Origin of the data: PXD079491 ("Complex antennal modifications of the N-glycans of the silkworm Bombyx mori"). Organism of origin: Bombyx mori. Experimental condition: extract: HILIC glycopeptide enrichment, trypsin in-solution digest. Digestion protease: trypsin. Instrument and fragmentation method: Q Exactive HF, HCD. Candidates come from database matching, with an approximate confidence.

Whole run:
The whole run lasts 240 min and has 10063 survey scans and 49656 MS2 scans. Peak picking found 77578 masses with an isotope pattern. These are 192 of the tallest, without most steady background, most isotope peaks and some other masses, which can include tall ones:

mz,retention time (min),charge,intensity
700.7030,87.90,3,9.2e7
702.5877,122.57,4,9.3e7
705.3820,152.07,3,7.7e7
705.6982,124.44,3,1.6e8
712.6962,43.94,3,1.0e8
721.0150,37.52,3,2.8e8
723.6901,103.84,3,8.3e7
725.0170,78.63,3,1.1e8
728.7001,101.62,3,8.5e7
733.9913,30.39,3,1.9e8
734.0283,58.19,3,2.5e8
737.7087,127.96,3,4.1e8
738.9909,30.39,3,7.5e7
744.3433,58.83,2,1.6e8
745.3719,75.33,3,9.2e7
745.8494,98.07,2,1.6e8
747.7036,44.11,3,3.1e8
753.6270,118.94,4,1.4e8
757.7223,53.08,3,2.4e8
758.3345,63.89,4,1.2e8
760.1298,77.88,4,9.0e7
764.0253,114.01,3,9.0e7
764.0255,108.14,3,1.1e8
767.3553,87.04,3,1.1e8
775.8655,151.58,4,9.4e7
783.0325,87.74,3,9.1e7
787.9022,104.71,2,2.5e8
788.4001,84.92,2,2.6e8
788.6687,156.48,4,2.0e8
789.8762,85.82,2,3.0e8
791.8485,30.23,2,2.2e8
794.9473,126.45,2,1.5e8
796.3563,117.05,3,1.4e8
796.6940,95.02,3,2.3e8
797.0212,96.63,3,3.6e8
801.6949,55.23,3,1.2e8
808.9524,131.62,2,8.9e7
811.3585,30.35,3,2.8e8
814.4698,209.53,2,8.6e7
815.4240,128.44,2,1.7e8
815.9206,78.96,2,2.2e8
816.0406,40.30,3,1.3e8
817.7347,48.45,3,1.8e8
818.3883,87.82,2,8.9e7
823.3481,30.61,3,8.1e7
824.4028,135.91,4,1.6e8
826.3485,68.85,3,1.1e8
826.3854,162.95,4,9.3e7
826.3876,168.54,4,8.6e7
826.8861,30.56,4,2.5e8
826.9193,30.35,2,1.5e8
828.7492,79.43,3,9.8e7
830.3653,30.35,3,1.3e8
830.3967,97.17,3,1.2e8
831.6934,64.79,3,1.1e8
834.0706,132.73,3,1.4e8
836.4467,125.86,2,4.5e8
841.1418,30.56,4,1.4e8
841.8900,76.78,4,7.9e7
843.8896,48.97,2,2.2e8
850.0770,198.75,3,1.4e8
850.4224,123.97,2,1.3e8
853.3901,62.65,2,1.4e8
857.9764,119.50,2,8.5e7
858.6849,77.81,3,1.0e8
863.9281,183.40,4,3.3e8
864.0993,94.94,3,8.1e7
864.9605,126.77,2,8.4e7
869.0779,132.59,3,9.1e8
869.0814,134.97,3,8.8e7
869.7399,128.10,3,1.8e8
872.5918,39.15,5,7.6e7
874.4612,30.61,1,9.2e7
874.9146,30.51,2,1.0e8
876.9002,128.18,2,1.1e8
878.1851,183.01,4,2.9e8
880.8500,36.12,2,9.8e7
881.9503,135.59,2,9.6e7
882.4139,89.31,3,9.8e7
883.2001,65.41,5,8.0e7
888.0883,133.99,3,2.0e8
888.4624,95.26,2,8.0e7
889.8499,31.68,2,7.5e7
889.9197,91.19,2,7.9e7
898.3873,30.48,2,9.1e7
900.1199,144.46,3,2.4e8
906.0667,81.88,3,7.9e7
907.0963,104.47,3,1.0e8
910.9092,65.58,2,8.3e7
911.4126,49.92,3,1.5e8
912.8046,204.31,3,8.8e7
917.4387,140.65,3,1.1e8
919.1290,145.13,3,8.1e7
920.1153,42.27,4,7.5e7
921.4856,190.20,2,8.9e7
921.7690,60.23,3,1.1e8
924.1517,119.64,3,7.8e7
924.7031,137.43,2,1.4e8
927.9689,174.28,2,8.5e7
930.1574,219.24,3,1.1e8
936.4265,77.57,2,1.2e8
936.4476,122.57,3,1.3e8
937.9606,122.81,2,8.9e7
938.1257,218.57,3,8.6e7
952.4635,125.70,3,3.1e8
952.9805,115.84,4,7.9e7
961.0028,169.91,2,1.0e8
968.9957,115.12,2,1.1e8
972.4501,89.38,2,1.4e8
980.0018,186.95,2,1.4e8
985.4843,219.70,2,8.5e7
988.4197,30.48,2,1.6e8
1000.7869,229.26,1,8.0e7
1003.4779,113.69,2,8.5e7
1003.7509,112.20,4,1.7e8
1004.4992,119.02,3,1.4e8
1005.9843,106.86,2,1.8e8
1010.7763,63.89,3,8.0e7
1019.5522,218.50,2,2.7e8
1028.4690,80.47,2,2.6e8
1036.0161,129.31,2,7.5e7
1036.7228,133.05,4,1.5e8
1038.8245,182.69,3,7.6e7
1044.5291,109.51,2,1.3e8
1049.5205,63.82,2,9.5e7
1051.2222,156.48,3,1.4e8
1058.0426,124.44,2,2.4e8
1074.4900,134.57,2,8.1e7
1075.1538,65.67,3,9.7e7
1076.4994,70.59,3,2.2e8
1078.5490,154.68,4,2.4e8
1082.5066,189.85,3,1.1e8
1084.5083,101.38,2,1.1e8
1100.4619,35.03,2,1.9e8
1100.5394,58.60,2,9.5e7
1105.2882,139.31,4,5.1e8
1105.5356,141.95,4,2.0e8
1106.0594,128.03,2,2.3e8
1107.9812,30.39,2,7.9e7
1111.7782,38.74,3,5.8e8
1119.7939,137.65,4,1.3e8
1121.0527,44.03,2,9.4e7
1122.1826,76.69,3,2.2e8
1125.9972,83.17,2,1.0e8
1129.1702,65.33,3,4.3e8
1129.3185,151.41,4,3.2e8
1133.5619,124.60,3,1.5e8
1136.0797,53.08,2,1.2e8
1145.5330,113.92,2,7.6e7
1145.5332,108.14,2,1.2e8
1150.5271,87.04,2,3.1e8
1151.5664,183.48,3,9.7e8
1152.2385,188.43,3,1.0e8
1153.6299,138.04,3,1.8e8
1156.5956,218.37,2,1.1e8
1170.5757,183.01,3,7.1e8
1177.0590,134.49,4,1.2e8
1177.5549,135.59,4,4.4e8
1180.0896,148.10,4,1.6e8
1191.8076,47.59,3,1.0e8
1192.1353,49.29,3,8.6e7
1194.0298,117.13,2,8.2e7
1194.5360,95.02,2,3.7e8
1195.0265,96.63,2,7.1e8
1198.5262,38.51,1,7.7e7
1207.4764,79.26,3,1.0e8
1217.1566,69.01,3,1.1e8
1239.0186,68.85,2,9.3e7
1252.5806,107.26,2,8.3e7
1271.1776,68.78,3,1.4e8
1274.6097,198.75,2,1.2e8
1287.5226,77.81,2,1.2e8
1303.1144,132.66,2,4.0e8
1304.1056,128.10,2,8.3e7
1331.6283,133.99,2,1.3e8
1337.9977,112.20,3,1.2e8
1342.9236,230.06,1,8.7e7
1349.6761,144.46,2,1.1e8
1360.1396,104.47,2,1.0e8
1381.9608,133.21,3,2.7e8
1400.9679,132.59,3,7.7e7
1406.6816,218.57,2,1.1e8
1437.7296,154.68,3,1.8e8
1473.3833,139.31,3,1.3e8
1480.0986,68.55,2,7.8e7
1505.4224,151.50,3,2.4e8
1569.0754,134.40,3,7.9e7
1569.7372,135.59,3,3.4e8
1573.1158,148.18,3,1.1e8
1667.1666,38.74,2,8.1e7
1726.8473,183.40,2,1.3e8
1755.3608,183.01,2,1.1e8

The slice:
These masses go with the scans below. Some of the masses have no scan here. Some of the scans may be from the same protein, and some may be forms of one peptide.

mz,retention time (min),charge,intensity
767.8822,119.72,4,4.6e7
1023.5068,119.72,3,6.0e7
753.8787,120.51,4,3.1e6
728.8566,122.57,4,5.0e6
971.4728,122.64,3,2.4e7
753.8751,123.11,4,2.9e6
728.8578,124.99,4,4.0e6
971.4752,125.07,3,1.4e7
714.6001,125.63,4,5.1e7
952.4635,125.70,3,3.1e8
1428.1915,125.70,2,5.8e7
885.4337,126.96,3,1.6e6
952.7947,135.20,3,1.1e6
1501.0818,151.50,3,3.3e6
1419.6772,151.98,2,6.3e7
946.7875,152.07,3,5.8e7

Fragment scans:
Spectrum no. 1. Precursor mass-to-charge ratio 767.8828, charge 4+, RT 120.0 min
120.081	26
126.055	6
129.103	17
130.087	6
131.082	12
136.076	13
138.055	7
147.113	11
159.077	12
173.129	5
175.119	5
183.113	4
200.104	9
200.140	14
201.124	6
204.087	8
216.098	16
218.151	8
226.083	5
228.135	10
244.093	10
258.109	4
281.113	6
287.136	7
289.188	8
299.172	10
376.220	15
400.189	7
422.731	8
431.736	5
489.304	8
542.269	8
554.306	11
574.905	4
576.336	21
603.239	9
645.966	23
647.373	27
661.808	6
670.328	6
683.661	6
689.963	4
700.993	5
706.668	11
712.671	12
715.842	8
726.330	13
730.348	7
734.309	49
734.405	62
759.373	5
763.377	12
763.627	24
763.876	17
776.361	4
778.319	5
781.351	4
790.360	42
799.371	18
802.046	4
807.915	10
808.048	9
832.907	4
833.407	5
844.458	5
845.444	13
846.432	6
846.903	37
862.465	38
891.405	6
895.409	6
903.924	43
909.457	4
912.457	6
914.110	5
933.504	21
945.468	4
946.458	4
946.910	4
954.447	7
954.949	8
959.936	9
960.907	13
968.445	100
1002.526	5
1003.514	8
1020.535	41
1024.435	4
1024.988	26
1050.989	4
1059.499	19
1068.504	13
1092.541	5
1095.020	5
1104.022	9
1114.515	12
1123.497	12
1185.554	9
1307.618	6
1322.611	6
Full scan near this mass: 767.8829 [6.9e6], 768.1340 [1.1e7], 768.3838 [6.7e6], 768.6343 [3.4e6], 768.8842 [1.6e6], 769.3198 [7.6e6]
Likeliest peptide: [Carbamidomethyl]-RQAEQELSDAHEQLNELSAQSASLSAAK 25%; or RQAE[Carbamidomethyl]QELSDAHEQLNELSAQSASLSAAK 15%; or anything else 60%
The fragments leave the site open.
Annotated peaks, assuming the first:
  129.103 y1-H2O
  130.087 y1-NH3
  131.082 internal SA-CO
  147.113 y1
  159.077 internal SA
  200.104 internal QA
  200.140 y2-H2O
  201.124 y2-NH3
  216.098 internal QS
  218.151 y2
  226.083 internal NE-H2O
  228.135 internal LN
  244.093 internal NE
  258.109 internal EQ
  287.136 internal SAQ
  289.188 y3
  376.220 y4
  400.189 b6^2
  422.731 y9-H2O^2
  431.736 y9^2
  489.304 y5
  542.269 b4
  576.336 y6
  645.966 b16^3
  647.373 y7
  661.808 b11^2
  670.328 b5
  683.661 b17^3
  712.671 b18^3
  726.330 b12^2
  734.405 y8
  763.377 prec-H2O^4
  763.627 prec-NH3^4
  763.876 prec-NH3^4 13C
  790.360 b13^2
  799.371 b6
  808.048 b21^3
  844.458 y9-H2O
  845.444 y9-NH3
  846.903 b14^2
  862.465 y9
  903.924 b15^2
  912.457 b7
  933.504 y10
  959.936 b16-NH3^2
  968.445 b16^2
  1002.526 y11-H2O
  1003.514 y11-NH3
  1020.535 y11
  1024.988 b17^2
  1059.499 b18-H2O^2
  1068.504 b18^2
  1095.020 b19-H2O^2
  1104.022 b19^2
  1114.515 b9
  1185.554 b10
  1322.611 b11

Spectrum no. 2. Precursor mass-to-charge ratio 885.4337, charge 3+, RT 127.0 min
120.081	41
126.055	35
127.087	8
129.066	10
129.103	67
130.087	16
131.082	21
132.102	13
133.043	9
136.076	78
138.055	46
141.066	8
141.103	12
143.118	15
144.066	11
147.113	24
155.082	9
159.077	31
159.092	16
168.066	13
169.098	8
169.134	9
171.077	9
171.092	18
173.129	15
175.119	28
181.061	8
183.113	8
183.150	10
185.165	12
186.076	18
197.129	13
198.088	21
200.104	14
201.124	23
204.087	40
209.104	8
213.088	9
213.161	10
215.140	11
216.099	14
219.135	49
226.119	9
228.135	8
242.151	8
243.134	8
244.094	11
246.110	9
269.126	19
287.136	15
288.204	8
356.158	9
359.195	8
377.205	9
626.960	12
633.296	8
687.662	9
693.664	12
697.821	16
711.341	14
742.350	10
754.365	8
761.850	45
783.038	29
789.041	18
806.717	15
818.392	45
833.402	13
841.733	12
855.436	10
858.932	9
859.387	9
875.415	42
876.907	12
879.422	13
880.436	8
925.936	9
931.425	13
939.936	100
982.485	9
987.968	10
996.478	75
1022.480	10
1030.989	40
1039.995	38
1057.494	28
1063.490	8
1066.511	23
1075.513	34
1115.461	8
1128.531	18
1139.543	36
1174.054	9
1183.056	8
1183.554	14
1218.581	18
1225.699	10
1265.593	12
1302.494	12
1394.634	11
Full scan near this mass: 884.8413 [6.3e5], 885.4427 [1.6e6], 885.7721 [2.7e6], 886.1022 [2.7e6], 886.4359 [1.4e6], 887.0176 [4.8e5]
Likeliest peptide: RQAEQELSDAHEQLNELSAQSASL 99%
Annotated peaks:
  131.082 internal SA-CO
  132.102 y1
  141.066 internal SA-H2O
  159.077 internal SA
  198.088 internal QS-H2O
  200.104 internal QA
  201.124 y2-H2O
  209.104 internal AH
  215.140 internal EL-CO
  216.099 internal QS
  219.135 y2
  228.135 internal LN
  242.151 internal QL
  243.134 internal EL
  244.094 internal NE
  246.110 internal SAS
  269.126 internal SAQ-H2O
  287.136 internal SAQ
  359.195 y4-H2O
  377.205 y4
  633.296 b11^2
  697.821 b12^2
  742.350 b6
  761.850 b13^2
  818.392 b14^2
  855.436 b7
  875.415 b15^2
  879.422 prec-H2O^3
  931.425 b16-NH3^2
  939.936 b16^2
  987.968 b17-NH3^2
  996.478 b17^2
  1030.989 b18-H2O^2
  1039.995 b18^2
  1057.494 b9
  1066.511 b19-H2O^2
  1075.513 b19^2
  1128.531 b10
  1139.543 b20^2
  1174.054 b21-H2O^2
  1183.056 b21^2
  1183.554 b21^2 13C
  1218.581 b22^2
  1265.593 b11
  1394.634 b12

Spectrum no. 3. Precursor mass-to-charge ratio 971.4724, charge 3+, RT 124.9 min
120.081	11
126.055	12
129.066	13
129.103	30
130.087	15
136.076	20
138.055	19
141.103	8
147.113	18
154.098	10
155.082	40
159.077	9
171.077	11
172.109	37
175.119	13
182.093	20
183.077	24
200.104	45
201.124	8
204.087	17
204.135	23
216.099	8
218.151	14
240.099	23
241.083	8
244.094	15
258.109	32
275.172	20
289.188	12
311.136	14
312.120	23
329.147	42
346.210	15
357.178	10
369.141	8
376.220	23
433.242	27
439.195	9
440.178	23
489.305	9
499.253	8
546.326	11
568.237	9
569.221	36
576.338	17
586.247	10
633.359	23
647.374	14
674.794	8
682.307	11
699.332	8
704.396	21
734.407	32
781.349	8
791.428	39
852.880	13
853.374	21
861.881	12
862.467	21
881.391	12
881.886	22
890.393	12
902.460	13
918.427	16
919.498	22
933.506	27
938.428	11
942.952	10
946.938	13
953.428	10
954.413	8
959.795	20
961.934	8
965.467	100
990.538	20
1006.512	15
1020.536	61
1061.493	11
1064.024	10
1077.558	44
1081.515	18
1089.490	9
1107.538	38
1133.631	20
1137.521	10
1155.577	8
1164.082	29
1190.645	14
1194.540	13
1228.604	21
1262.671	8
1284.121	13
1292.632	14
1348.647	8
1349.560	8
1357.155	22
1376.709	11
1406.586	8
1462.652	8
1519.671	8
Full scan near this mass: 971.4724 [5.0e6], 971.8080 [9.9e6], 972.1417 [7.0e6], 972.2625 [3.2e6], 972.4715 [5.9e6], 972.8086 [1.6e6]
Likeliest peptide: QAEQELSDAH[Carbamidomethyl]EQLNELSAQSASLSAAK 60%; or QAEQELSDAHE[Carbamidomethyl]QLNELSAQSASLSAAK 10%; or anything else 30%
The fragments leave the site open.
Annotated peaks, assuming the first:
  129.103 y1-H2O
  130.087 y1-NH3
  147.113 y1
  159.077 internal SA
  172.109 a2
  182.093 b2-H2O
  183.077 b2-NH3
  200.104 b2
  201.124 y2-NH3
  216.099 internal QS
  218.151 y2
  240.099 internal EQ-H2O
  244.094 internal NE
  258.109 internal EQ
  289.188 y3
  311.136 b3-H2O
  312.120 b3-NH3
  329.147 b3
  357.178 internal LNE
  376.220 y4
  439.195 b4-H2O
  440.178 b4-NH3
  489.305 y5
  568.237 b5-H2O
  569.221 b5-NH3
  576.338 y6
  586.247 b5
  647.374 y7
  682.307 b6-NH3
  699.332 b6
  734.407 y8
  862.467 y9
  881.391 b15-H2O^2
  881.886 b15-NH3^2
  890.393 b15^2
  933.506 y10
  938.428 b16-NH3^2
  946.938 b16^2
  954.413 b9-H2O
  965.467 prec-H2O^3
  1006.512 y19^2
  1020.536 y11
  1064.024 y20^2
  1107.538 y21^2
  1155.577 y22-NH3^2
  1164.082 y22^2
  1228.604 y23^2
  1262.671 y13
  1284.121 y24-NH3^2
  1292.632 y24^2
  1348.647 y25-NH3^2
  1357.155 y25^2
  1376.709 y14
  1406.586 b12-NH3
  1519.671 b13-NH3

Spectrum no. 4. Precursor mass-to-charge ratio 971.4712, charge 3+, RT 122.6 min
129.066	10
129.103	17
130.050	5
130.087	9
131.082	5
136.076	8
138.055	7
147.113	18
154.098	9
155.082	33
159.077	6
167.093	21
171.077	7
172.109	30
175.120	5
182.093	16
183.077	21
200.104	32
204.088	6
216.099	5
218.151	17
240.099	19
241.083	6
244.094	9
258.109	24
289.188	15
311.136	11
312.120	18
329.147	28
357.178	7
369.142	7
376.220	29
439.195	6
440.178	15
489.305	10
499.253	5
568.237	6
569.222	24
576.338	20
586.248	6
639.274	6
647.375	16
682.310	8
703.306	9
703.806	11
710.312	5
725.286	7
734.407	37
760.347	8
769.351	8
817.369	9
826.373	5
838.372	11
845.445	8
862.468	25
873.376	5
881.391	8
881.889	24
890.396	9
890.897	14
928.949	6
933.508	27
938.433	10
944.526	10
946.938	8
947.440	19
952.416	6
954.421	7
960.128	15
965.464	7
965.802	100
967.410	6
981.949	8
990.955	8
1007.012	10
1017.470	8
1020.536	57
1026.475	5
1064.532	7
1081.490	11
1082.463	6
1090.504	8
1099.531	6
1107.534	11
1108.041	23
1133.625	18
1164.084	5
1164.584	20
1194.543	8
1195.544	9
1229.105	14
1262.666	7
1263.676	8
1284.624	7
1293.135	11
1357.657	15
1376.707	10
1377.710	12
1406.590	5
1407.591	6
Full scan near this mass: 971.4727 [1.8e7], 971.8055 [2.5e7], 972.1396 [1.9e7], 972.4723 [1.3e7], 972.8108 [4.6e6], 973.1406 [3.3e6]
Likeliest peptide: QAEQELSDAH[Carbamidomethyl]EQLNELSAQSASLSAAK 60%; or QAEQELSDAHE[Carbamidomethyl]QLNELSAQSASLSAAK 10%; or anything else 30%
The fragments leave the site open.
Annotated peaks, assuming the first:
  129.103 y1-H2O
  130.087 y1-NH3
  131.082 internal SA-CO
  147.113 y1
  159.077 internal SA
  172.109 a2
  182.093 b2-H2O
  183.077 b2-NH3
  200.104 b2
  216.099 internal QS
  218.151 y2
  240.099 internal EQ-H2O
  244.094 internal NE
  258.109 internal EQ
  289.188 y3
  311.136 b3-H2O
  312.120 b3-NH3
  329.147 b3
  357.178 internal LNE
  376.220 y4
  439.195 b4-H2O
  440.178 b4-NH3
  489.305 y5
  568.237 b5-H2O
  569.222 b5-NH3
  576.338 y6
  586.248 b5
  639.274 b11-H2O^2
  647.375 y7
  682.310 b6-NH3
  703.306 b12-H2O^2
  703.806 b12-H2O^2 13C
  734.407 y8
  760.347 b13-NH3^2
  817.369 b14-NH3^2
  845.445 y9-NH3
  862.468 y9
  881.391 b15-H2O^2
  881.889 b15-NH3^2
  890.396 b15^2
  890.897 b15^2 13C
  933.508 y10
  938.433 b16-NH3^2
  946.938 b16^2
  954.421 b9-H2O
  965.464 prec-H2O^3
  965.802 prec-NH3^3
  981.949 b17-NH3^2
  1017.470 b18-NH3^2
  1020.536 y11
  1081.490 b19-NH3^2
  1107.534 y21^2
  1108.041 y21^2 13C
  1133.625 y12
  1164.084 y22^2
  1262.666 y13
  1263.676 y13 13C
  1376.707 y14
  1377.710 y14 13C
  1406.590 b12-NH3
  1407.591 b12-NH3 13C

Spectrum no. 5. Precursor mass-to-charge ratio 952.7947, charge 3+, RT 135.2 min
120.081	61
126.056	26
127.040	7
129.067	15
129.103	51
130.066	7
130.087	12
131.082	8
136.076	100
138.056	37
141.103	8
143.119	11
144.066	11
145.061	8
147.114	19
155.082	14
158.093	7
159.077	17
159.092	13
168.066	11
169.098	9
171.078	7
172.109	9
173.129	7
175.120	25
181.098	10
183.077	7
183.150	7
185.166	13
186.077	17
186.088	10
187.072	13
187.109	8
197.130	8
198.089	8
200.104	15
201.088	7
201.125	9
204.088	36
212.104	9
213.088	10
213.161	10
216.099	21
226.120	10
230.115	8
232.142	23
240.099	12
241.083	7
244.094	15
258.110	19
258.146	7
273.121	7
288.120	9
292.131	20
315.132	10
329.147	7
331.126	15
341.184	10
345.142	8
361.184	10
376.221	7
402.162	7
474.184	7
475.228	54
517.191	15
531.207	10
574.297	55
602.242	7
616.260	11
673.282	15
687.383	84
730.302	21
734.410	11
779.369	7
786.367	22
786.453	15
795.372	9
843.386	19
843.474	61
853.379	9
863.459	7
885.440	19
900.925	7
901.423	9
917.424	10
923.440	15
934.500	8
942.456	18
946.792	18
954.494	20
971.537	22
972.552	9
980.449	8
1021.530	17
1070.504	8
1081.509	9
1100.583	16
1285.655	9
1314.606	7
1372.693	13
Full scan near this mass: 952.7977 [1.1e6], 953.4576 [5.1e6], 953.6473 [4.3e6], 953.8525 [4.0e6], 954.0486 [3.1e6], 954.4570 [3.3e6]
Likeliest peptide: QAEQELSDAHEQLNELSAQ[Deamidated]SASLSAAK 75%; or anything else 25%
Annotated peaks:
  129.103 y1-H2O
  130.087 y1-NH3
  147.114 y1
  172.109 a2
  183.077 b2-NH3
  200.104 b2
  201.125 y2-NH3
  329.147 b3
  376.221 y4
  734.410 y8
  786.367 b7
  853.379 b15-NH3^2
  863.459 y9
  946.792 prec-H2O^3
  1021.530 y11

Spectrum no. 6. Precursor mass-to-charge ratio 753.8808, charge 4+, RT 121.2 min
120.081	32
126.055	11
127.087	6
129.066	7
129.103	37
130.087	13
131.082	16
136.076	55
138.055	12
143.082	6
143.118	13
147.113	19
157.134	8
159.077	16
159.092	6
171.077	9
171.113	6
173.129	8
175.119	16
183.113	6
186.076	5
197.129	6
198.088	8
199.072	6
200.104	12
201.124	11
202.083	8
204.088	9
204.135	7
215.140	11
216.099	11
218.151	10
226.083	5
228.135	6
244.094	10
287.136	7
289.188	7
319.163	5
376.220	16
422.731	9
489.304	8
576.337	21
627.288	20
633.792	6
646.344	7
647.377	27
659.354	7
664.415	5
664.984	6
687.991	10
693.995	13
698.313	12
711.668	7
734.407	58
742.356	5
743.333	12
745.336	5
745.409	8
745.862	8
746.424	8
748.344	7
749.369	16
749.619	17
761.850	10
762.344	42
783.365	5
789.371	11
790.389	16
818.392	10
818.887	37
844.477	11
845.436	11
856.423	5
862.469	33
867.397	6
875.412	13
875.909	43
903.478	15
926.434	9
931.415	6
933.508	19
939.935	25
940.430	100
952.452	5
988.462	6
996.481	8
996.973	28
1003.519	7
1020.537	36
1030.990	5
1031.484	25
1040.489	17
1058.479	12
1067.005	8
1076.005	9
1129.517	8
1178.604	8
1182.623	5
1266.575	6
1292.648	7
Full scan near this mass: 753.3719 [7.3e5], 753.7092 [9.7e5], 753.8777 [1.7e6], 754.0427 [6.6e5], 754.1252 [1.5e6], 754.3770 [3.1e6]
Likeliest peptide: RQ[Deamidated]AEQELSDAHEQLNELSAQSASLSAAK 50%; or RQAEQ[Deamidated]ELSDAHEQLNELSAQSASLSAAK 45%
The fragments leave the site open.
Annotated peaks, assuming the first:
  129.103 y1-H2O
  130.087 y1-NH3
  131.082 internal SA-CO
  143.082 internal AA
  147.113 y1
  159.077 internal SA
  198.088 internal QS-H2O
  200.104 internal AQ
  201.124 y2-NH3
  216.099 internal QS
  218.151 y2
  226.083 internal NE-H2O
  228.135 internal LN
  244.094 internal NE
  287.136 internal SAQ
  289.188 y3
  376.220 y4
  422.731 y9-H2O^2
  489.304 y5
  576.337 y6
  627.288 b16^3
  633.792 b11^2
  647.377 y7
  664.984 b17^3
  693.995 b18^3
  698.313 b12^2
  734.407 y8
  743.333 b6
  749.369 prec-H2O^4
  749.619 prec-NH3^4
  762.344 b13^2
  789.371 b21^3
  818.887 b14^2
  845.436 y9-NH3
  856.423 b7
  862.469 y9
  867.397 b15-NH3^2
  875.909 b15^2
  926.434 b8-NH3
  931.415 b16-H2O^2
  933.508 y10
  940.430 b16^2
  988.462 b17-NH3^2
  996.973 b17^2
  1003.519 y11-NH3
  1020.537 y11
  1031.484 b18-H2O^2
  1040.489 b18^2
  1058.479 b9
  1067.005 b19-H2O^2
  1076.005 b19^2
  1129.517 b10
  1266.575 b11

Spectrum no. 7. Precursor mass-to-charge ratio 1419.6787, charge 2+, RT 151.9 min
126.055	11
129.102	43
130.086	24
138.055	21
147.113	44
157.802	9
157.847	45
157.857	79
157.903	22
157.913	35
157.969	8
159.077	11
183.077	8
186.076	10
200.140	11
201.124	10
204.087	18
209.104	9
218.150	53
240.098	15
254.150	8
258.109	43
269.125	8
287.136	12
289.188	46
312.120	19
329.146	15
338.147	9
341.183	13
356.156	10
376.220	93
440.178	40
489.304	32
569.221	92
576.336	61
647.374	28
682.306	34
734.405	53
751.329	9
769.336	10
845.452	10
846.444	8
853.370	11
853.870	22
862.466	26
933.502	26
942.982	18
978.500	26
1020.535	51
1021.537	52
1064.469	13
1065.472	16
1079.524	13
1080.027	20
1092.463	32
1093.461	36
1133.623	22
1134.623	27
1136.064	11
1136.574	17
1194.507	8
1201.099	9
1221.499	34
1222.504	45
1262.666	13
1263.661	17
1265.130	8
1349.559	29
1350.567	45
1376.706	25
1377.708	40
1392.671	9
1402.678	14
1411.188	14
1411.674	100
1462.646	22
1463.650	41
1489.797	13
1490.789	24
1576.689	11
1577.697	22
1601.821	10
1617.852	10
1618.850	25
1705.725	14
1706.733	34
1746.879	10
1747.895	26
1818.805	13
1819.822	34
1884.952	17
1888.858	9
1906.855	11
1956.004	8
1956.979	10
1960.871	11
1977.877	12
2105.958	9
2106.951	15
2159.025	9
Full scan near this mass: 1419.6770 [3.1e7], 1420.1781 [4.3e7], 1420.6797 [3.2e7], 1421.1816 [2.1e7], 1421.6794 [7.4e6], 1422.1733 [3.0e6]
Likeliest peptide: [Gln->pyro-Glu]-QAEQELSDAHEQLNELSAQSASLSAAK 99%
Annotated peaks:
  129.102 y1-H2O
  130.086 y1-NH3
  147.113 y1
  159.077 internal SA
  183.077 b2
  200.140 y2-H2O
  201.124 y2-NH3
  209.104 internal AH
  218.150 y2
  240.098 internal EQ-H2O
  258.109 internal EQ
  269.125 internal SAQ-H2O
  287.136 internal SAQ
  289.188 y3
  312.120 b3
  329.146 internal AEQ
  338.147 internal AHE
  376.220 y4
  440.178 b4
  489.304 y5
  569.221 b5
  576.336 y6
  647.374 y7
  682.306 b6
  734.405 y8
  751.329 b7-H2O
  769.336 b7
  853.370 b15^2
  853.870 b15^2 13C
  862.466 y9
  933.502 y10
  1020.535 y11
  1021.537 y11 13C
  1064.469 a10
  1065.472 a10 13C
  1092.463 b10
  1093.461 b10 13C
  1133.623 y12
  1134.623 y12 13C
  1221.499 b11
  1222.504 b11 13C
  1262.666 y13
  1263.661 y13 13C
  1349.559 b12
  1350.567 b12 13C
  1376.706 y14
  1377.708 y14 13C
  1462.646 b13
  1489.797 y15
  1576.689 b14
  1617.852 y16
  1705.725 b15
  1746.879 y17
  1818.805 b16

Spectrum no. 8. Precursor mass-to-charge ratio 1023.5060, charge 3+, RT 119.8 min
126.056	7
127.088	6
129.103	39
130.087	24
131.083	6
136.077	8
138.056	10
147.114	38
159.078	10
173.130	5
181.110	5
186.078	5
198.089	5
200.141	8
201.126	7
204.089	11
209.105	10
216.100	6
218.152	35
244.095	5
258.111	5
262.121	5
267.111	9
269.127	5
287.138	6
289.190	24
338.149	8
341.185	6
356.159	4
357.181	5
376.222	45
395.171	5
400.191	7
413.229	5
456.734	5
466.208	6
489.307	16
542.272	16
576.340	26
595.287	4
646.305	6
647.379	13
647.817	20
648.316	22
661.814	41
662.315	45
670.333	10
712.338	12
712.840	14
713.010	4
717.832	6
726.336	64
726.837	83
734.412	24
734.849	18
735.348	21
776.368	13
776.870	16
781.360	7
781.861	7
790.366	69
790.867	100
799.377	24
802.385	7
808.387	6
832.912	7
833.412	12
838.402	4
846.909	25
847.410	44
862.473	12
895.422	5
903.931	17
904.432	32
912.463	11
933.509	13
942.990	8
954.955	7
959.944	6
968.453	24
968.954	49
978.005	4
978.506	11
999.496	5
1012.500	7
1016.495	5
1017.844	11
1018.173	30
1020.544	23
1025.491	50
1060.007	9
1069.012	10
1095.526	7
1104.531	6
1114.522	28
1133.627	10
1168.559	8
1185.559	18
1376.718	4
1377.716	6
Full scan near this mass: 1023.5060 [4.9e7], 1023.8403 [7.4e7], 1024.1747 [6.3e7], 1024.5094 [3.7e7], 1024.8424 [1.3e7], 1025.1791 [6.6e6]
Relative to scan 7, the neutral mass is about 230.15 Da heavier. Recurring here: that scan's y6, y7, y8, y9, y10, y11, y12 and y14. Moved by the same mass: that scan's b2 to 413.229 (b3 here), b3 to 542.272 (b4 here), b4 to 670.333 (b5 here), b5 to 799.377 (b6 here), b6 to 912.463 (b7 here).
Likeliest peptide: [Carbamidomethyl]-RQAEQELSDAHEQLNELSAQSASLSAAK 65%; or anything else 35%
Annotated peaks:
  129.103 y1-H2O
  130.087 y1-NH3
  131.083 internal SA-CO
  147.114 y1
  159.078 internal SA
  181.110 internal AH-CO
  198.089 internal QS-H2O
  200.141 y2-H2O
  201.126 y2-NH3
  209.105 internal AH
  216.100 internal QS
  218.152 y2
  244.095 internal NE
  258.111 internal EQ
  267.111 internal HE
  269.127 internal SAQ-H2O
  287.138 internal SAQ
  289.190 y3
  338.149 internal AHE
  357.181 internal LNE
  376.222 y4
  395.171 internal HEQ
  400.191 b6^2
  413.229 b3
  456.734 b7^2
  466.208 internal AHEQ
  489.307 y5
  542.272 b4
  576.340 y6
  647.379 y7
  661.814 b11^2
  662.315 b11^2 13C
  670.333 b5
  726.336 b12^2
  726.837 b12^2 13C
  734.412 y8
  781.360 b6-H2O
  790.366 b13^2
  790.867 b13^2 13C
  799.377 b6
  838.402 b14-NH3^2
  846.909 b14^2
  847.410 b14^2 13C
  862.473 y9
  903.931 b15^2
  904.432 b15^2 13C
  912.463 b7
  933.509 y10
  959.944 b16-NH3^2
  968.453 b16^2
  968.954 b16^2 13C
  978.005 y19^2
  999.496 b8
  1017.844 prec-NH3^3
  1018.173 prec-NH3^3 13C
  1020.544 y11
  1060.007 b18-NH3^2
  1095.526 b19-NH3^2
  1114.522 b9
  1133.627 y12
  1185.559 b10
  1376.718 y14
  1377.716 y14 13C

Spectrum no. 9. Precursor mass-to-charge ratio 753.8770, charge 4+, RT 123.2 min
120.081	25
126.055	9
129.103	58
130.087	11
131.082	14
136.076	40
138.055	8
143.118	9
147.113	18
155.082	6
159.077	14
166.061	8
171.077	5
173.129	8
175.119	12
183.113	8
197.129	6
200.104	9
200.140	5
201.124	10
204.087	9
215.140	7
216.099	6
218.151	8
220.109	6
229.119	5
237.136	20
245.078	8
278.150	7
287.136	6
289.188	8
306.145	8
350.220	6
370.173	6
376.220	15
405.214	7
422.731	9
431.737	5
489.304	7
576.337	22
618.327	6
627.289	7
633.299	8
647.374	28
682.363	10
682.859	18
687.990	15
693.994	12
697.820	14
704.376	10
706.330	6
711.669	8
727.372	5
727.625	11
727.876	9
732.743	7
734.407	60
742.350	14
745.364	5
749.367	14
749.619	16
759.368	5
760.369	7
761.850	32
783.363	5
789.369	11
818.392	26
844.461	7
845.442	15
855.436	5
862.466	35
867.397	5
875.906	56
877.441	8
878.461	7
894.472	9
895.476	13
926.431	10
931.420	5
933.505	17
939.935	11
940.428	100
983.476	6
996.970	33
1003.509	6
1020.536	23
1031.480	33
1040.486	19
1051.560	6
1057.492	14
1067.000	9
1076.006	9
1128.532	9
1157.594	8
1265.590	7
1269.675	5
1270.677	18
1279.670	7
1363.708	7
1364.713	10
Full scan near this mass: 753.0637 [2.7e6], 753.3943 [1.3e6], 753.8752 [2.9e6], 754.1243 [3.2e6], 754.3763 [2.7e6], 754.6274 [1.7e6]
Relative to scan 2, the neutral mass is about 358.20 Da heavier. Recurring here: scan 2's b7, b9, b10, b11, b11^2, b12^2, b13^2 and b14^2.
Likeliest peptide: RQAEQELSDAHEQLN[Deamidated]ELSAQSASLSAAK 99%
Annotated peaks:
  129.103 y1-H2O
  130.087 y1-NH3
  131.082 internal SA-CO
  147.113 y1
  159.077 internal SA
  200.104 internal QA
  200.140 y2-H2O
  201.124 y2-NH3
  216.099 internal QS
  218.151 y2
  229.119 internal LN[Deamidated]
  245.078 internal N[Deamidated]E
  287.136 internal SAQ
  289.188 y3
  376.220 y4
  422.731 y9-H2O^2
  431.737 y9^2
  489.304 y5
  576.337 y6
  627.289 b16^3
  633.299 b11^2
  647.374 y7
  693.994 b18^3
  697.820 b12^2
  734.407 y8
  742.350 b6
  749.367 prec-H2O^4
  749.619 prec-NH3^4
  761.850 b13^2
  789.369 b21^3
  818.392 b14^2
  844.461 y9-H2O
  845.442 y9-NH3
  855.436 b7
  862.466 y9
  867.397 b15-NH3^2
  875.906 b15^2
  931.420 b16-H2O^2
  933.505 y10
  940.428 b16^2
  996.970 b17^2
  1003.509 y11-NH3
  1020.536 y11
  1031.480 b18-H2O^2
  1040.486 b18^2
  1057.492 b9
  1067.000 b19-H2O^2
  1076.006 b19^2
  1128.532 b10
  1265.590 b11

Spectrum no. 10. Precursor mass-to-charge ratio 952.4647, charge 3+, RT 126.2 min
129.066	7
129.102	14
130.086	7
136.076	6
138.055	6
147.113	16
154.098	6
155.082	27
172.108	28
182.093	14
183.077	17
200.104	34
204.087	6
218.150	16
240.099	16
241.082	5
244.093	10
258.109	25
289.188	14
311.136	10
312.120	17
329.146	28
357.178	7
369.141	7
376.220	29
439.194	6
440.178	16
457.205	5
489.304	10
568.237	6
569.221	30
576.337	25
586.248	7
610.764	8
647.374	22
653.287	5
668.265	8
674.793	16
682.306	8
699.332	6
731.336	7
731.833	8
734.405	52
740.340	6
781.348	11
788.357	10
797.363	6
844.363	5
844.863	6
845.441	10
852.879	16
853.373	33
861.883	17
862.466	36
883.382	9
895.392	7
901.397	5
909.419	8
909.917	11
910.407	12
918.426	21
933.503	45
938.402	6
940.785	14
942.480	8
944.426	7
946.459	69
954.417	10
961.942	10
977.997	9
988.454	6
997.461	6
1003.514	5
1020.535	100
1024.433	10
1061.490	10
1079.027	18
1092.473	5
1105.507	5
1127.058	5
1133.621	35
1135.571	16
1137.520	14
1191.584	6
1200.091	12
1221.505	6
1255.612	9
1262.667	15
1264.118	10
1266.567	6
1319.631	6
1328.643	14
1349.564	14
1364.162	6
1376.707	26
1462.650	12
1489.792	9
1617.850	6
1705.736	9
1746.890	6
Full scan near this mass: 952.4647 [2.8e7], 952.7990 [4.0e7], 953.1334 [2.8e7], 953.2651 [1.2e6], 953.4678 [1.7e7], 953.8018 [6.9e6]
Compared with scan 7, the neutral mass is about 17.03 Da heavier. The peaks in common include that scan's y10, y11, y12, y13, y14, y15, y16 and y17. Shifted by that mass: that scan's b2 to 200.104, b3 to 329.146, b4 to 457.205, b5 to 586.248, b6 to 699.332.
Likeliest peptide: QAEQELSDAHEQLNELSAQSASLSAAK 99%
Annotated peaks:
  129.102 y1-H2O
  130.086 y1-NH3
  147.113 y1
  172.108 a2
  182.093 b2-H2O
  183.077 b2-NH3
  200.104 b2
  218.150 y2
  240.099 internal EQ-H2O
  244.093 internal NE
  258.109 internal EQ
  289.188 y3
  311.136 b3-H2O
  312.120 b3-NH3
  329.146 b3
  357.178 internal LNE
  376.220 y4
  439.194 b4-H2O
  440.178 b4-NH3
  457.205 b4
  489.304 y5
  568.237 b5-H2O
  569.221 b5-NH3
  576.337 y6
  586.248 b5
  610.764 b11-H2O^2
  647.374 y7
  674.793 b12-H2O^2
  682.306 b6-NH3
  699.332 b6
  731.336 b13-H2O^2
  731.833 b13-NH3^2
  734.405 y8
  740.340 b13^2
  788.357 b14-H2O^2
  797.363 b14^2
  845.441 y9-NH3
  852.879 b15-H2O^2
  853.373 b15-NH3^2
  861.883 b15^2
  862.466 y9
  883.382 b8-H2O
  901.397 b8
  909.419 b16-H2O^2
  909.917 b16-NH3^2
  918.426 b16^2
  933.503 y10
  942.480 y18^2
  946.459 prec-H2O^3
  954.417 b9-H2O
  961.942 b17^2
  977.997 y19^2
  988.454 b18-H2O^2
  997.461 b18^2
  1003.514 y11-NH3
  1020.535 y11
  1061.490 b19^2
  1079.027 y21^2
  1127.058 y22-NH3^2
  1133.621 y12
  1135.571 y22^2
  1191.584 y23-NH3^2
  1200.091 y23^2
  1221.505 b11-NH3
  1255.612 y24-NH3^2
  1262.667 y13
  1264.118 y24^2
  1328.643 y25^2
  1349.564 b12-NH3
  1364.162 y26^2
  1376.707 y14
  1462.650 b13-NH3
  1489.792 y15
  1617.850 y16
  1705.736 b15-NH3
  1746.890 y17

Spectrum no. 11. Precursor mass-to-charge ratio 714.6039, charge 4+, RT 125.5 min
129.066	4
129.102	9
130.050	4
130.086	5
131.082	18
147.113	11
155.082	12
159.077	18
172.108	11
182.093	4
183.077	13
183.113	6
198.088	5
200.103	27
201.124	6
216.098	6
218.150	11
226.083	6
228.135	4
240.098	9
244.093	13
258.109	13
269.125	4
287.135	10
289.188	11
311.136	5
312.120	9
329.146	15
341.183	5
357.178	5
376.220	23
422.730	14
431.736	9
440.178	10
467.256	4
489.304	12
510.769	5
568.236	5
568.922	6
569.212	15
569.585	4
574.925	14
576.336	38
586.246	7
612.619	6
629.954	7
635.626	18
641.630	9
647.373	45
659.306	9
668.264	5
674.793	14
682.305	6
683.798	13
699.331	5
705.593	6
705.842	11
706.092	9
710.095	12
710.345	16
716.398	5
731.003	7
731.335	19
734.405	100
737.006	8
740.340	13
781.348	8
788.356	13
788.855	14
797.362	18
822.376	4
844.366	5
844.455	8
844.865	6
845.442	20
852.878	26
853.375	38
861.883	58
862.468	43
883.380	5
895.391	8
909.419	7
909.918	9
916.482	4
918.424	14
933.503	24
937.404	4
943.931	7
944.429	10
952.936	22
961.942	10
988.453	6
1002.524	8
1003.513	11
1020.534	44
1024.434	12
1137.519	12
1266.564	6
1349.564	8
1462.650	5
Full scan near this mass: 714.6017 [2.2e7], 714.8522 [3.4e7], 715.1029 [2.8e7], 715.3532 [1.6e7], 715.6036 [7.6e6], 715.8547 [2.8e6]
The same neutral mass as scan 10, at another charge. The peaks in common include that scan's y4, y5, y6, y7, y8, y9, y10 and y11.
Likeliest peptide: QAEQELSDAHEQLNELSAQSASLSAAK 99%
Annotated peaks:
  129.102 y1-H2O
  130.086 y1-NH3
  131.082 internal SA-CO
  147.113 y1
  159.077 internal SA
  172.108 a2
  182.093 b2-H2O
  183.077 b2-NH3
  198.088 internal QS-H2O
  200.103 b2
  201.124 y2-NH3
  216.098 internal QS
  218.150 y2
  226.083 internal NE-H2O
  228.135 internal LN
  240.098 internal EQ-H2O
  244.093 internal NE
  258.109 internal EQ
  269.125 internal SAQ-H2O
  287.135 internal SAQ
  289.188 y3
  311.136 b3-H2O
  312.120 b3-NH3
  329.146 b3
  357.178 internal LNE
  376.220 y4
  422.730 y9-H2O^2
  431.736 y9^2
  440.178 b4-NH3
  467.256 y10^2
  489.304 y5
  510.769 y11^2
  568.236 b5-H2O
  576.336 y6
  586.246 b5
  647.373 y7
  674.793 b12-H2O^2
  682.305 b6-NH3
  683.798 b12^2
  699.331 b6
  710.095 prec-H2O^4
  710.345 prec-NH3^4
  716.398 y8-H2O
  731.335 b13-H2O^2
  734.405 y8
  740.340 b13^2
  788.356 b14-H2O^2
  788.855 b14-NH3^2
  797.362 b14^2
  844.455 y9-H2O
  845.442 y9-NH3
  852.878 b15-H2O^2
  853.375 b15-NH3^2
  861.883 b15^2
  862.468 y9
  883.380 b8-H2O
  909.419 b16-H2O^2
  909.918 b16-NH3^2
  916.482 y10-NH3
  918.424 b16^2
  933.503 y10
  952.936 b17-H2O^2
  961.942 b17^2
  988.453 b18-H2O^2
  1002.524 y11-H2O
  1003.513 y11-NH3
  1020.534 y11
  1349.564 b12-NH3
  1462.650 b13-NH3

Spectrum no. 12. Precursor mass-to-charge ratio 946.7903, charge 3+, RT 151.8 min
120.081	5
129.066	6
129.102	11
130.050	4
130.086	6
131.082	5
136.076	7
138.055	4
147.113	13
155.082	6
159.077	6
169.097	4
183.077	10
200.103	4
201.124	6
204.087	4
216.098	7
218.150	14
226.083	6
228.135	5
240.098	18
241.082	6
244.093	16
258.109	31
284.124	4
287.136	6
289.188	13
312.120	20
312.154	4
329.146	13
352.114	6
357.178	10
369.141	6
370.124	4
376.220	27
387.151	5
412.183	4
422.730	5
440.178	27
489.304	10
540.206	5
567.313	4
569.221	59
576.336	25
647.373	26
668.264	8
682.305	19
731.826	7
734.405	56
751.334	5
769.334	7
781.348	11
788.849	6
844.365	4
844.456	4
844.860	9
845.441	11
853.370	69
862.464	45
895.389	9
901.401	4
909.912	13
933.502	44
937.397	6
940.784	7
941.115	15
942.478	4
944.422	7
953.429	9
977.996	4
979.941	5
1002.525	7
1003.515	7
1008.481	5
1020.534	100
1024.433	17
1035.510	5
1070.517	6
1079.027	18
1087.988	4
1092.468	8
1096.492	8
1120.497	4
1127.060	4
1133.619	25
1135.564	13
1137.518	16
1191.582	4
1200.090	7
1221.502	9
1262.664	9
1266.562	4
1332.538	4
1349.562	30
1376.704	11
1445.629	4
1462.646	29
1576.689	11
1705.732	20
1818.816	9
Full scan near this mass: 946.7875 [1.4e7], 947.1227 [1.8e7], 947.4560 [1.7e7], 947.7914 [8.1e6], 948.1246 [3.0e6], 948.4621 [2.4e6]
The same neutral mass as scan 7, at another charge and at about the same time. Shared peaks include scan 7's y7, y8, y9, y10, y11, y12, y13 and y14.
Likeliest peptide: [Gln->pyro-Glu]-QAEQELSDAHEQLNELSAQSASLSAAK 99%
Annotated peaks:
  129.102 y1-H2O
  130.086 y1-NH3
  131.082 internal SA-CO
  147.113 y1
  155.082 a2
  159.077 internal SA
  183.077 b2
  200.103 internal AQ
  201.124 y2-NH3
  216.098 internal QS
  218.150 y2
  226.083 internal NE-H2O
  228.135 internal LN
  240.098 internal EQ-H2O
  244.093 internal NE
  258.109 internal EQ
  284.124 a3
  287.136 internal SAQ
  289.188 y3
  312.120 b3
  329.146 internal AEQ
  357.178 internal LNE
  369.141 internal EQE-H2O
  376.220 y4
  387.151 internal EQE
  412.183 a4
  422.730 y9-H2O^2
  440.178 b4
  489.304 y5
  567.313 y12^2
  569.221 b5
  576.336 y6
  647.373 y7
  682.305 b6
  731.826 b13^2
  734.405 y8
  769.334 b7
  788.849 b14^2
  844.365 b15-H2O^2
  844.456 y9-H2O
  844.860 b15-NH3^2
  845.441 y9-NH3
  853.370 b15^2
  862.464 y9
  901.401 b16-NH3^2
  909.912 b16^2
  933.502 y10
  937.397 b9-H2O
  940.784 prec-H2O^3
  941.115 prec-NH3^3
  942.478 y18^2
  944.422 b17-H2O^2
  953.429 b17^2
  977.996 y19^2
  979.941 b18-H2O^2
  1002.525 y11-H2O
  1003.515 y11-NH3
  1020.534 y11
  1035.510 y20^2
  1070.517 y21-NH3^2
  1079.027 y21^2
  1087.988 b20-NH3^2
  1092.468 b10
  1096.492 b20^2
  1127.060 y22-NH3^2
  1133.619 y12
  1135.564 y22^2
  1191.582 y23-NH3^2
  1200.090 y23^2
  1221.502 b11
  1262.664 y13
  1332.538 b12-NH3
  1349.562 b12
  1376.704 y14
  1445.629 b13-NH3
  1462.646 b13
  1576.689 b14
  1705.732 b15
  1818.816 b16

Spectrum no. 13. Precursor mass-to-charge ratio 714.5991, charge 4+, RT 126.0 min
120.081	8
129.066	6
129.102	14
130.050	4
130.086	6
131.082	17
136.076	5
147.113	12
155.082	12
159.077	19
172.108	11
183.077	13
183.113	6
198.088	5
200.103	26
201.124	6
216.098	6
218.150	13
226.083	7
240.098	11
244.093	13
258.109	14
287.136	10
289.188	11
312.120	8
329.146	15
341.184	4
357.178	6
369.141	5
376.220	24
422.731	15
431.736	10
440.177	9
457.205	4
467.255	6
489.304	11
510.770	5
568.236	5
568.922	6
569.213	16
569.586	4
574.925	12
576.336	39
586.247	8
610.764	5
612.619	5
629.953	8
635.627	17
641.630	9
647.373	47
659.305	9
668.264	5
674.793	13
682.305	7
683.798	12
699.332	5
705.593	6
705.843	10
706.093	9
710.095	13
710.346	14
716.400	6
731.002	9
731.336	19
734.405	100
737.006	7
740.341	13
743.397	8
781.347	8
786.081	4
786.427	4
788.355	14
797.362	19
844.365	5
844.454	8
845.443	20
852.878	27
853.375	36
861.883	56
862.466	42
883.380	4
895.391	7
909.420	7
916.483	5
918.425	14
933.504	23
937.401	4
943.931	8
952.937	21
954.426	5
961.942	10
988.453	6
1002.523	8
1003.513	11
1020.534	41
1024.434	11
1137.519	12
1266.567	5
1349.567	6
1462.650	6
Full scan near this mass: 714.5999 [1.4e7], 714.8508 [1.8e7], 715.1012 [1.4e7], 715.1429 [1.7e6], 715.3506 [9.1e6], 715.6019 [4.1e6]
Same neutral mass as scan 10, at another charge and at about the same time. The peaks in common include that scan's y4, y5, y6, y7, y8, y9, y10 and y11.
Likeliest peptide: QAEQELSDAHEQLNELSAQSASLSAAK 99%
Annotated peaks:
  129.102 y1-H2O
  130.086 y1-NH3
  131.082 internal SA-CO
  147.113 y1
  159.077 internal SA
  172.108 a2
  183.077 b2-NH3
  198.088 internal QS-H2O
  200.103 b2
  201.124 y2-NH3
  216.098 internal QS
  218.150 y2
  226.083 internal NE-H2O
  240.098 internal EQ-H2O
  244.093 internal NE
  258.109 internal EQ
  287.136 internal SAQ
  289.188 y3
  312.120 b3-NH3
  329.146 b3
  357.178 internal LNE
  376.220 y4
  422.731 y9-H2O^2
  431.736 y9^2
  440.177 b4-NH3
  457.205 b4
  467.255 y10^2
  489.304 y5
  510.770 y11^2
  568.236 b5-H2O
  576.336 y6
  586.247 b5
  610.764 b11-H2O^2
  647.373 y7
  674.793 b12-H2O^2
  682.305 b6-NH3
  683.798 b12^2
  699.332 b6
  710.095 prec-H2O^4
  710.346 prec-NH3^4
  716.400 y8-H2O
  731.336 b13-H2O^2
  734.405 y8
  740.341 b13^2
  788.355 b14-H2O^2
  797.362 b14^2
  844.454 y9-H2O
  845.443 y9-NH3
  852.878 b15-H2O^2
  853.375 b15-NH3^2
  861.883 b15^2
  862.466 y9
  883.380 b8-H2O
  909.420 b16-H2O^2
  916.483 y10-NH3
  918.425 b16^2
  933.504 y10
  952.937 b17-H2O^2
  954.426 b9-H2O
  961.942 b17^2
  988.453 b18-H2O^2
  1002.523 y11-H2O
  1003.513 y11-NH3
  1020.534 y11
  1349.567 b12-NH3
  1462.650 b13-NH3

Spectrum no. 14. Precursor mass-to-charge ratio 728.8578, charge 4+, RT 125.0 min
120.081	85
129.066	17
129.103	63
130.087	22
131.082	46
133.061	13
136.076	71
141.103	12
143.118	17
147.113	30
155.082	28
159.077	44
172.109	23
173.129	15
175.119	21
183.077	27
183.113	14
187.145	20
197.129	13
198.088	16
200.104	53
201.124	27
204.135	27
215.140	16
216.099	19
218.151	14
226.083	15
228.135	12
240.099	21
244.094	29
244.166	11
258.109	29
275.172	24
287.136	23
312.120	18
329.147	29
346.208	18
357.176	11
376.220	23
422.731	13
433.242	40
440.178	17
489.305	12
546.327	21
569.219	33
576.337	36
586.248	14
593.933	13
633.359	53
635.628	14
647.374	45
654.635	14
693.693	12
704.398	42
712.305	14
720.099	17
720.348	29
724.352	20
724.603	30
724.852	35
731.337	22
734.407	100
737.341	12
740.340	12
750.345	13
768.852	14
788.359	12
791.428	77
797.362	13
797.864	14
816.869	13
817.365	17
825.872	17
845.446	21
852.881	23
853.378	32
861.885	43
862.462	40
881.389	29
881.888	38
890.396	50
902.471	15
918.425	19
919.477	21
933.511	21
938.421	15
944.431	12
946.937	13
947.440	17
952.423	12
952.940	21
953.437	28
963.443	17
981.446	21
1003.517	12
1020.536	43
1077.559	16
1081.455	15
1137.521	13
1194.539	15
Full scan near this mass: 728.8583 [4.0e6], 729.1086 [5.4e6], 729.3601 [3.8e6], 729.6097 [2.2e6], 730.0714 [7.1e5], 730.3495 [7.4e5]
Likeliest peptide: QAEQELSDAH[Carbamidomethyl]EQLNELSAQSASLSAAK 50%; or QAEQELSDAHE[Carbamidomethyl]QLNELSAQSASLSAAK 10%; or QAEQELSD[Carbamidomethyl]AHEQLNELSAQSASLSAAK 10%; or QAEQELSDAHEQLNE[Carbamidomethyl]LSAQSASLSAAK 5%; or anything else 25%
The fragments leave the site open.
Annotated peaks, assuming the first:
  129.103 y1-H2O
  130.087 y1-NH3
  147.113 y1
  172.109 a2
  183.077 b2-NH3
  200.104 b2
  201.124 y2-NH3
  218.151 y2
  287.136 internal SAQ
  312.120 b3-NH3
  329.147 b3
  357.176 internal LNE
  376.220 y4
  422.731 y9-H2O^2
  440.178 b4-NH3
  489.305 y5
  569.219 b5-NH3
  576.337 y6
  586.248 b5
  647.374 y7
  712.305 b12^2
  724.352 prec-H2O^4
  724.603 prec-NH3^4
  724.852 prec-NH3^4 13C
  734.407 y8
  768.852 b13^2
  816.869 b14-H2O^2
  817.365 b14-NH3^2
  825.872 b14^2
  845.446 y9-NH3
  862.462 y9
  881.389 b15-H2O^2
  881.888 b15-NH3^2
  890.396 b15^2
  933.511 y10
  938.421 b16-NH3^2
  946.937 b16^2
  947.440 b16^2 13C
  981.446 b17-H2O^2
  1003.517 y11-NH3
  1020.536 y11

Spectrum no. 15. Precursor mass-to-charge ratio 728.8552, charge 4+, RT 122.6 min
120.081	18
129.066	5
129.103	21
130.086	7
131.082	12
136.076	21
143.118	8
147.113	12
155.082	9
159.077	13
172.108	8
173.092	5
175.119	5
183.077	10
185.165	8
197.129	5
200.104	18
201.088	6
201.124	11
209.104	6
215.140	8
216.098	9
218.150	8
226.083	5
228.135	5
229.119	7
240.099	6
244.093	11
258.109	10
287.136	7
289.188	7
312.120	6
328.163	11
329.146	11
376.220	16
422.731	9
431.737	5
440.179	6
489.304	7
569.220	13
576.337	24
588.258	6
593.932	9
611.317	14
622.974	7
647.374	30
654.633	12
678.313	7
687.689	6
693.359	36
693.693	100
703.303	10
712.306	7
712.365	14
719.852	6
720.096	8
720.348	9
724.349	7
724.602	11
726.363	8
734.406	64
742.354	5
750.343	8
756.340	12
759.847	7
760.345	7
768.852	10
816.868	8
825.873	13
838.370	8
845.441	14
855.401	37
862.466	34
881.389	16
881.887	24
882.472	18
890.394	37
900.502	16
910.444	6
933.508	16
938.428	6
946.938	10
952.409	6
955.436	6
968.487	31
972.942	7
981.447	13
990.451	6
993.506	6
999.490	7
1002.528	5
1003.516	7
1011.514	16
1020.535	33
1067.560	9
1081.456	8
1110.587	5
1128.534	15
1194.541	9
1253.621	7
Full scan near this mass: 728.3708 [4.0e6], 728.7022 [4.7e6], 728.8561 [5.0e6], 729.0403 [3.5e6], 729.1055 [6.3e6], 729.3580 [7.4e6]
Compared with scan 11, this peptide measures about 57.01 Da heavier. The peaks in common include scan 11's y5, y6, y7, y8, y9, y9^2, y10 and y11. Shifted by that mass, divided by the ion's charge: scan 11's b12^2 to 712.306, b13^2 to 768.852, b14^2 to 825.873, b15^2 to 890.394, b16^2 to 946.938.
Likeliest peptide: QAEQELSDAH[Carbamidomethyl]EQLNELSAQSASLSAAK 50%; or QAEQELSD[Carbamidomethyl]AHEQLNELSAQSASLSAAK 10%; or QAEQELSDAHE[Carbamidomethyl]QLNELSAQSASLSAAK 10%; or anything else 30%
The fragments leave the site open.
Annotated peaks, assuming the first:
  129.103 y1-H2O
  130.086 y1-NH3
  131.082 internal SA-CO
  147.113 y1
  159.077 internal SA
  172.108 a2
  173.092 internal AE-CO
  183.077 b2-NH3
  200.104 b2
  201.088 internal AE
  201.124 y2-NH3
  216.098 internal QS
  218.150 y2
  226.083 internal NE-H2O
  228.135 internal LN
  240.099 internal EQ-H2O
  244.093 internal NE
  258.109 internal EQ
  287.136 internal SAQ
  289.188 y3
  312.120 b3-NH3
  329.146 b3
  376.220 y4
  422.731 y9-H2O^2
  431.737 y9^2
  440.179 b4-NH3
  489.304 y5
  569.220 b5-NH3
  576.337 y6
  647.374 y7
  703.303 b12-H2O^2
  712.306 b12^2
  724.349 prec-H2O^4
  724.602 prec-NH3^4
  734.406 y8
  759.847 b13-H2O^2
  760.345 b13-NH3^2
  768.852 b13^2
  816.868 b14-H2O^2
  825.873 b14^2
  845.441 y9-NH3
  862.466 y9
  881.389 b15-H2O^2
  881.887 b15-NH3^2
  890.394 b15^2
  933.508 y10
  938.428 b16-NH3^2
  946.938 b16^2
  981.447 b17-H2O^2
  990.451 b17^2
  1002.528 y11-H2O
  1003.516 y11-NH3
  1020.535 y11

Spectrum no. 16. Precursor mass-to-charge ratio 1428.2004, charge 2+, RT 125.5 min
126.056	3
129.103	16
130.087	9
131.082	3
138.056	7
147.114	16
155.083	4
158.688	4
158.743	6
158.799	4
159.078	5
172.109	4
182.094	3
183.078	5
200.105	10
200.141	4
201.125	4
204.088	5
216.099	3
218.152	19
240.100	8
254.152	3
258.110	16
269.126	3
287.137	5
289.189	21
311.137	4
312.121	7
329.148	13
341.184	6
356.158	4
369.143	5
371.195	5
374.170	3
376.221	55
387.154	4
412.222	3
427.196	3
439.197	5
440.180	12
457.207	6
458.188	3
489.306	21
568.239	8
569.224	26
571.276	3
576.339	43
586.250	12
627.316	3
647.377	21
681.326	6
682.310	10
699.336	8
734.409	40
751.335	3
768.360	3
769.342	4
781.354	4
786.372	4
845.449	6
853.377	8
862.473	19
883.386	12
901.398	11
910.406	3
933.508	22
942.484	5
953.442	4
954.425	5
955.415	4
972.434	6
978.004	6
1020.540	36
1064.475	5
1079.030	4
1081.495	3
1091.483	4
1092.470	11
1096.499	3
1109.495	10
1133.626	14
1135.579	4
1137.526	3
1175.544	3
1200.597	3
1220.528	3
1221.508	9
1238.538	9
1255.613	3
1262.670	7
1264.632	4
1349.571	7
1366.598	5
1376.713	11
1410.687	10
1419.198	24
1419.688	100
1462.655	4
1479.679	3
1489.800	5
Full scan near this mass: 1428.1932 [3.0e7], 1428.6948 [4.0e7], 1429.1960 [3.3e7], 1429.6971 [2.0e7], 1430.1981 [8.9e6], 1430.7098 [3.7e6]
The same neutral mass as scan 11, at another charge and at about the same time. The peaks in common include scan 11's y4, y5, y6, y7, y8, y9, y10 and y11.
Likeliest peptide: QAEQELSDAHEQLNELSAQSASLSAAK 99%
Annotated peaks:
  129.103 y1-H2O
  130.087 y1-NH3
  131.082 internal SA-CO
  147.114 y1
  159.078 internal SA
  172.109 a2
  182.094 b2-H2O
  183.078 b2-NH3
  200.105 b2
  200.141 y2-H2O
  201.125 y2-NH3
  216.099 internal QS
  218.152 y2
  240.100 internal EQ-H2O
  258.110 internal EQ
  269.126 internal SAQ-H2O
  287.137 internal SAQ
  289.189 y3
  311.137 b3-H2O
  312.121 b3-NH3
  329.148 b3
  369.143 internal EQE-H2O
  371.195 internal QEL
  374.170 internal SAQS
  376.221 y4
  387.154 internal EQE
  439.197 b4-H2O
  440.180 b4-NH3
  457.207 b4
  489.306 y5
  568.239 b5-H2O
  569.224 b5-NH3
  576.339 y6
  586.250 b5
  647.377 y7
  681.326 b6-H2O
  682.310 b6-NH3
  699.336 b6
  734.409 y8
  768.360 b7-H2O
  769.342 b7-NH3
  786.372 b7
  845.449 y9-NH3
  853.377 b15-NH3^2
  862.473 y9
  883.386 b8-H2O
  901.398 b8
  933.508 y10
  942.484 y18^2
  953.442 b17-NH3^2
  954.425 b9-H2O
  955.415 b9-NH3
  972.434 b9
  978.004 y19^2
  1020.540 y11
  1079.030 y21^2
  1081.495 a10
  1091.483 b10-H2O
  1092.470 b10-NH3
  1096.499 b20-NH3^2
  1109.495 b10
  1133.626 y12
  1135.579 y22^2
  1175.544 b22-NH3^2
  1220.528 b11-H2O
  1221.508 b11-NH3
  1238.538 b11
  1255.613 y24-NH3^2
  1262.670 y13
  1349.571 b12-NH3
  1366.598 b12
  1376.713 y14
  1419.198 prec-H2O^2
  1419.688 prec-NH3^2
  1462.655 b13-NH3
  1479.679 b13
  1489.800 y15

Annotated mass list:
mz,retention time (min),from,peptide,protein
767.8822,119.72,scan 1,[Carbamidomethyl]-RQAEQELSDAHEQLNELSAQSASLSAAK (only a guess),"Myosin heavy chain, muscle (A0A8R2QYX1), if the peptide is right"
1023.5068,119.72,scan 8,[Carbamidomethyl]-RQAEQELSDAHEQLNELSAQSASLSAAK (uncertain),"Myosin heavy chain, muscle (A0A8R2QYX1), if the peptide is right"
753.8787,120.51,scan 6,RQ[Deamidated]AEQELSDAHEQLNELSAQSASLSAAK (site uncertain),"Myosin heavy chain, muscle (A0A8R2QYX1)"
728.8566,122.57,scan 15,QAEQELSDAH[Carbamidomethyl]EQLNELSAQSASLSAAK (uncertain),"Myosin heavy chain, muscle (A0A8R2QYX1), if the peptide is right"
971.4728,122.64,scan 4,QAEQELSDAH[Carbamidomethyl]EQLNELSAQSASLSAAK (uncertain),"Myosin heavy chain, muscle (A0A8R2QYX1), if the peptide is right"
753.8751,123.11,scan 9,RQAEQELSDAHEQLN[Deamidated]ELSAQSASLSAAK,"Myosin heavy chain, muscle (A0A8R2QYX1)"
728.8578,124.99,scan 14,QAEQELSDAH[Carbamidomethyl]EQLNELSAQSASLSAAK (only a guess),"Myosin heavy chain, muscle (A0A8R2QYX1), if the peptide is right"
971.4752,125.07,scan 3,QAEQELSDAH[Carbamidomethyl]EQLNELSAQSASLSAAK (uncertain),"Myosin heavy chain, muscle (A0A8R2QYX1), if the peptide is right"
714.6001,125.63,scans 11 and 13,QAEQELSDAHEQLNELSAQSASLSAAK,"Myosin heavy chain, muscle (A0A8R2QYX1)"
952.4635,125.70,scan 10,QAEQELSDAHEQLNELSAQSASLSAAK,"Myosin heavy chain, muscle (A0A8R2QYX1)"
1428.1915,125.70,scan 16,QAEQELSDAHEQLNELSAQSASLSAAK,"Myosin heavy chain, muscle (A0A8R2QYX1)"
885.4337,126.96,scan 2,RQAEQELSDAHEQLNELSAQSASL,"Myosin heavy chain, muscle (A0A8R2QYX1)"
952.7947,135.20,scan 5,QAEQELSDAHEQLNELSAQ[Deamidated]SASLSAAK (uncertain),"Myosin heavy chain, muscle (A0A8R2QYX1), if the peptide is right"
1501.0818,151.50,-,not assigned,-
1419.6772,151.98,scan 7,[Gln->pyro-Glu]-QAEQELSDAHEQLNELSAQSASLSAAK,"Myosin heavy chain, muscle (A0A8R2QYX1)"
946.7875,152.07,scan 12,[Gln->pyro-Glu]-QAEQELSDAHEQLNELSAQSASLSAAK,"Myosin heavy chain, muscle (A0A8R2QYX1)"

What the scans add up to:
- Scans 2, 6, 7, 9, 10, 11, 12, 13 and 16: 3 peptides of Myosin heavy chain, muscle (A0A8R2QYX1). These scans cover residues 1705-1732 of its 1967 residues. Scans 1, 3, 4, 5, 8, 14 and 15 may belong here too.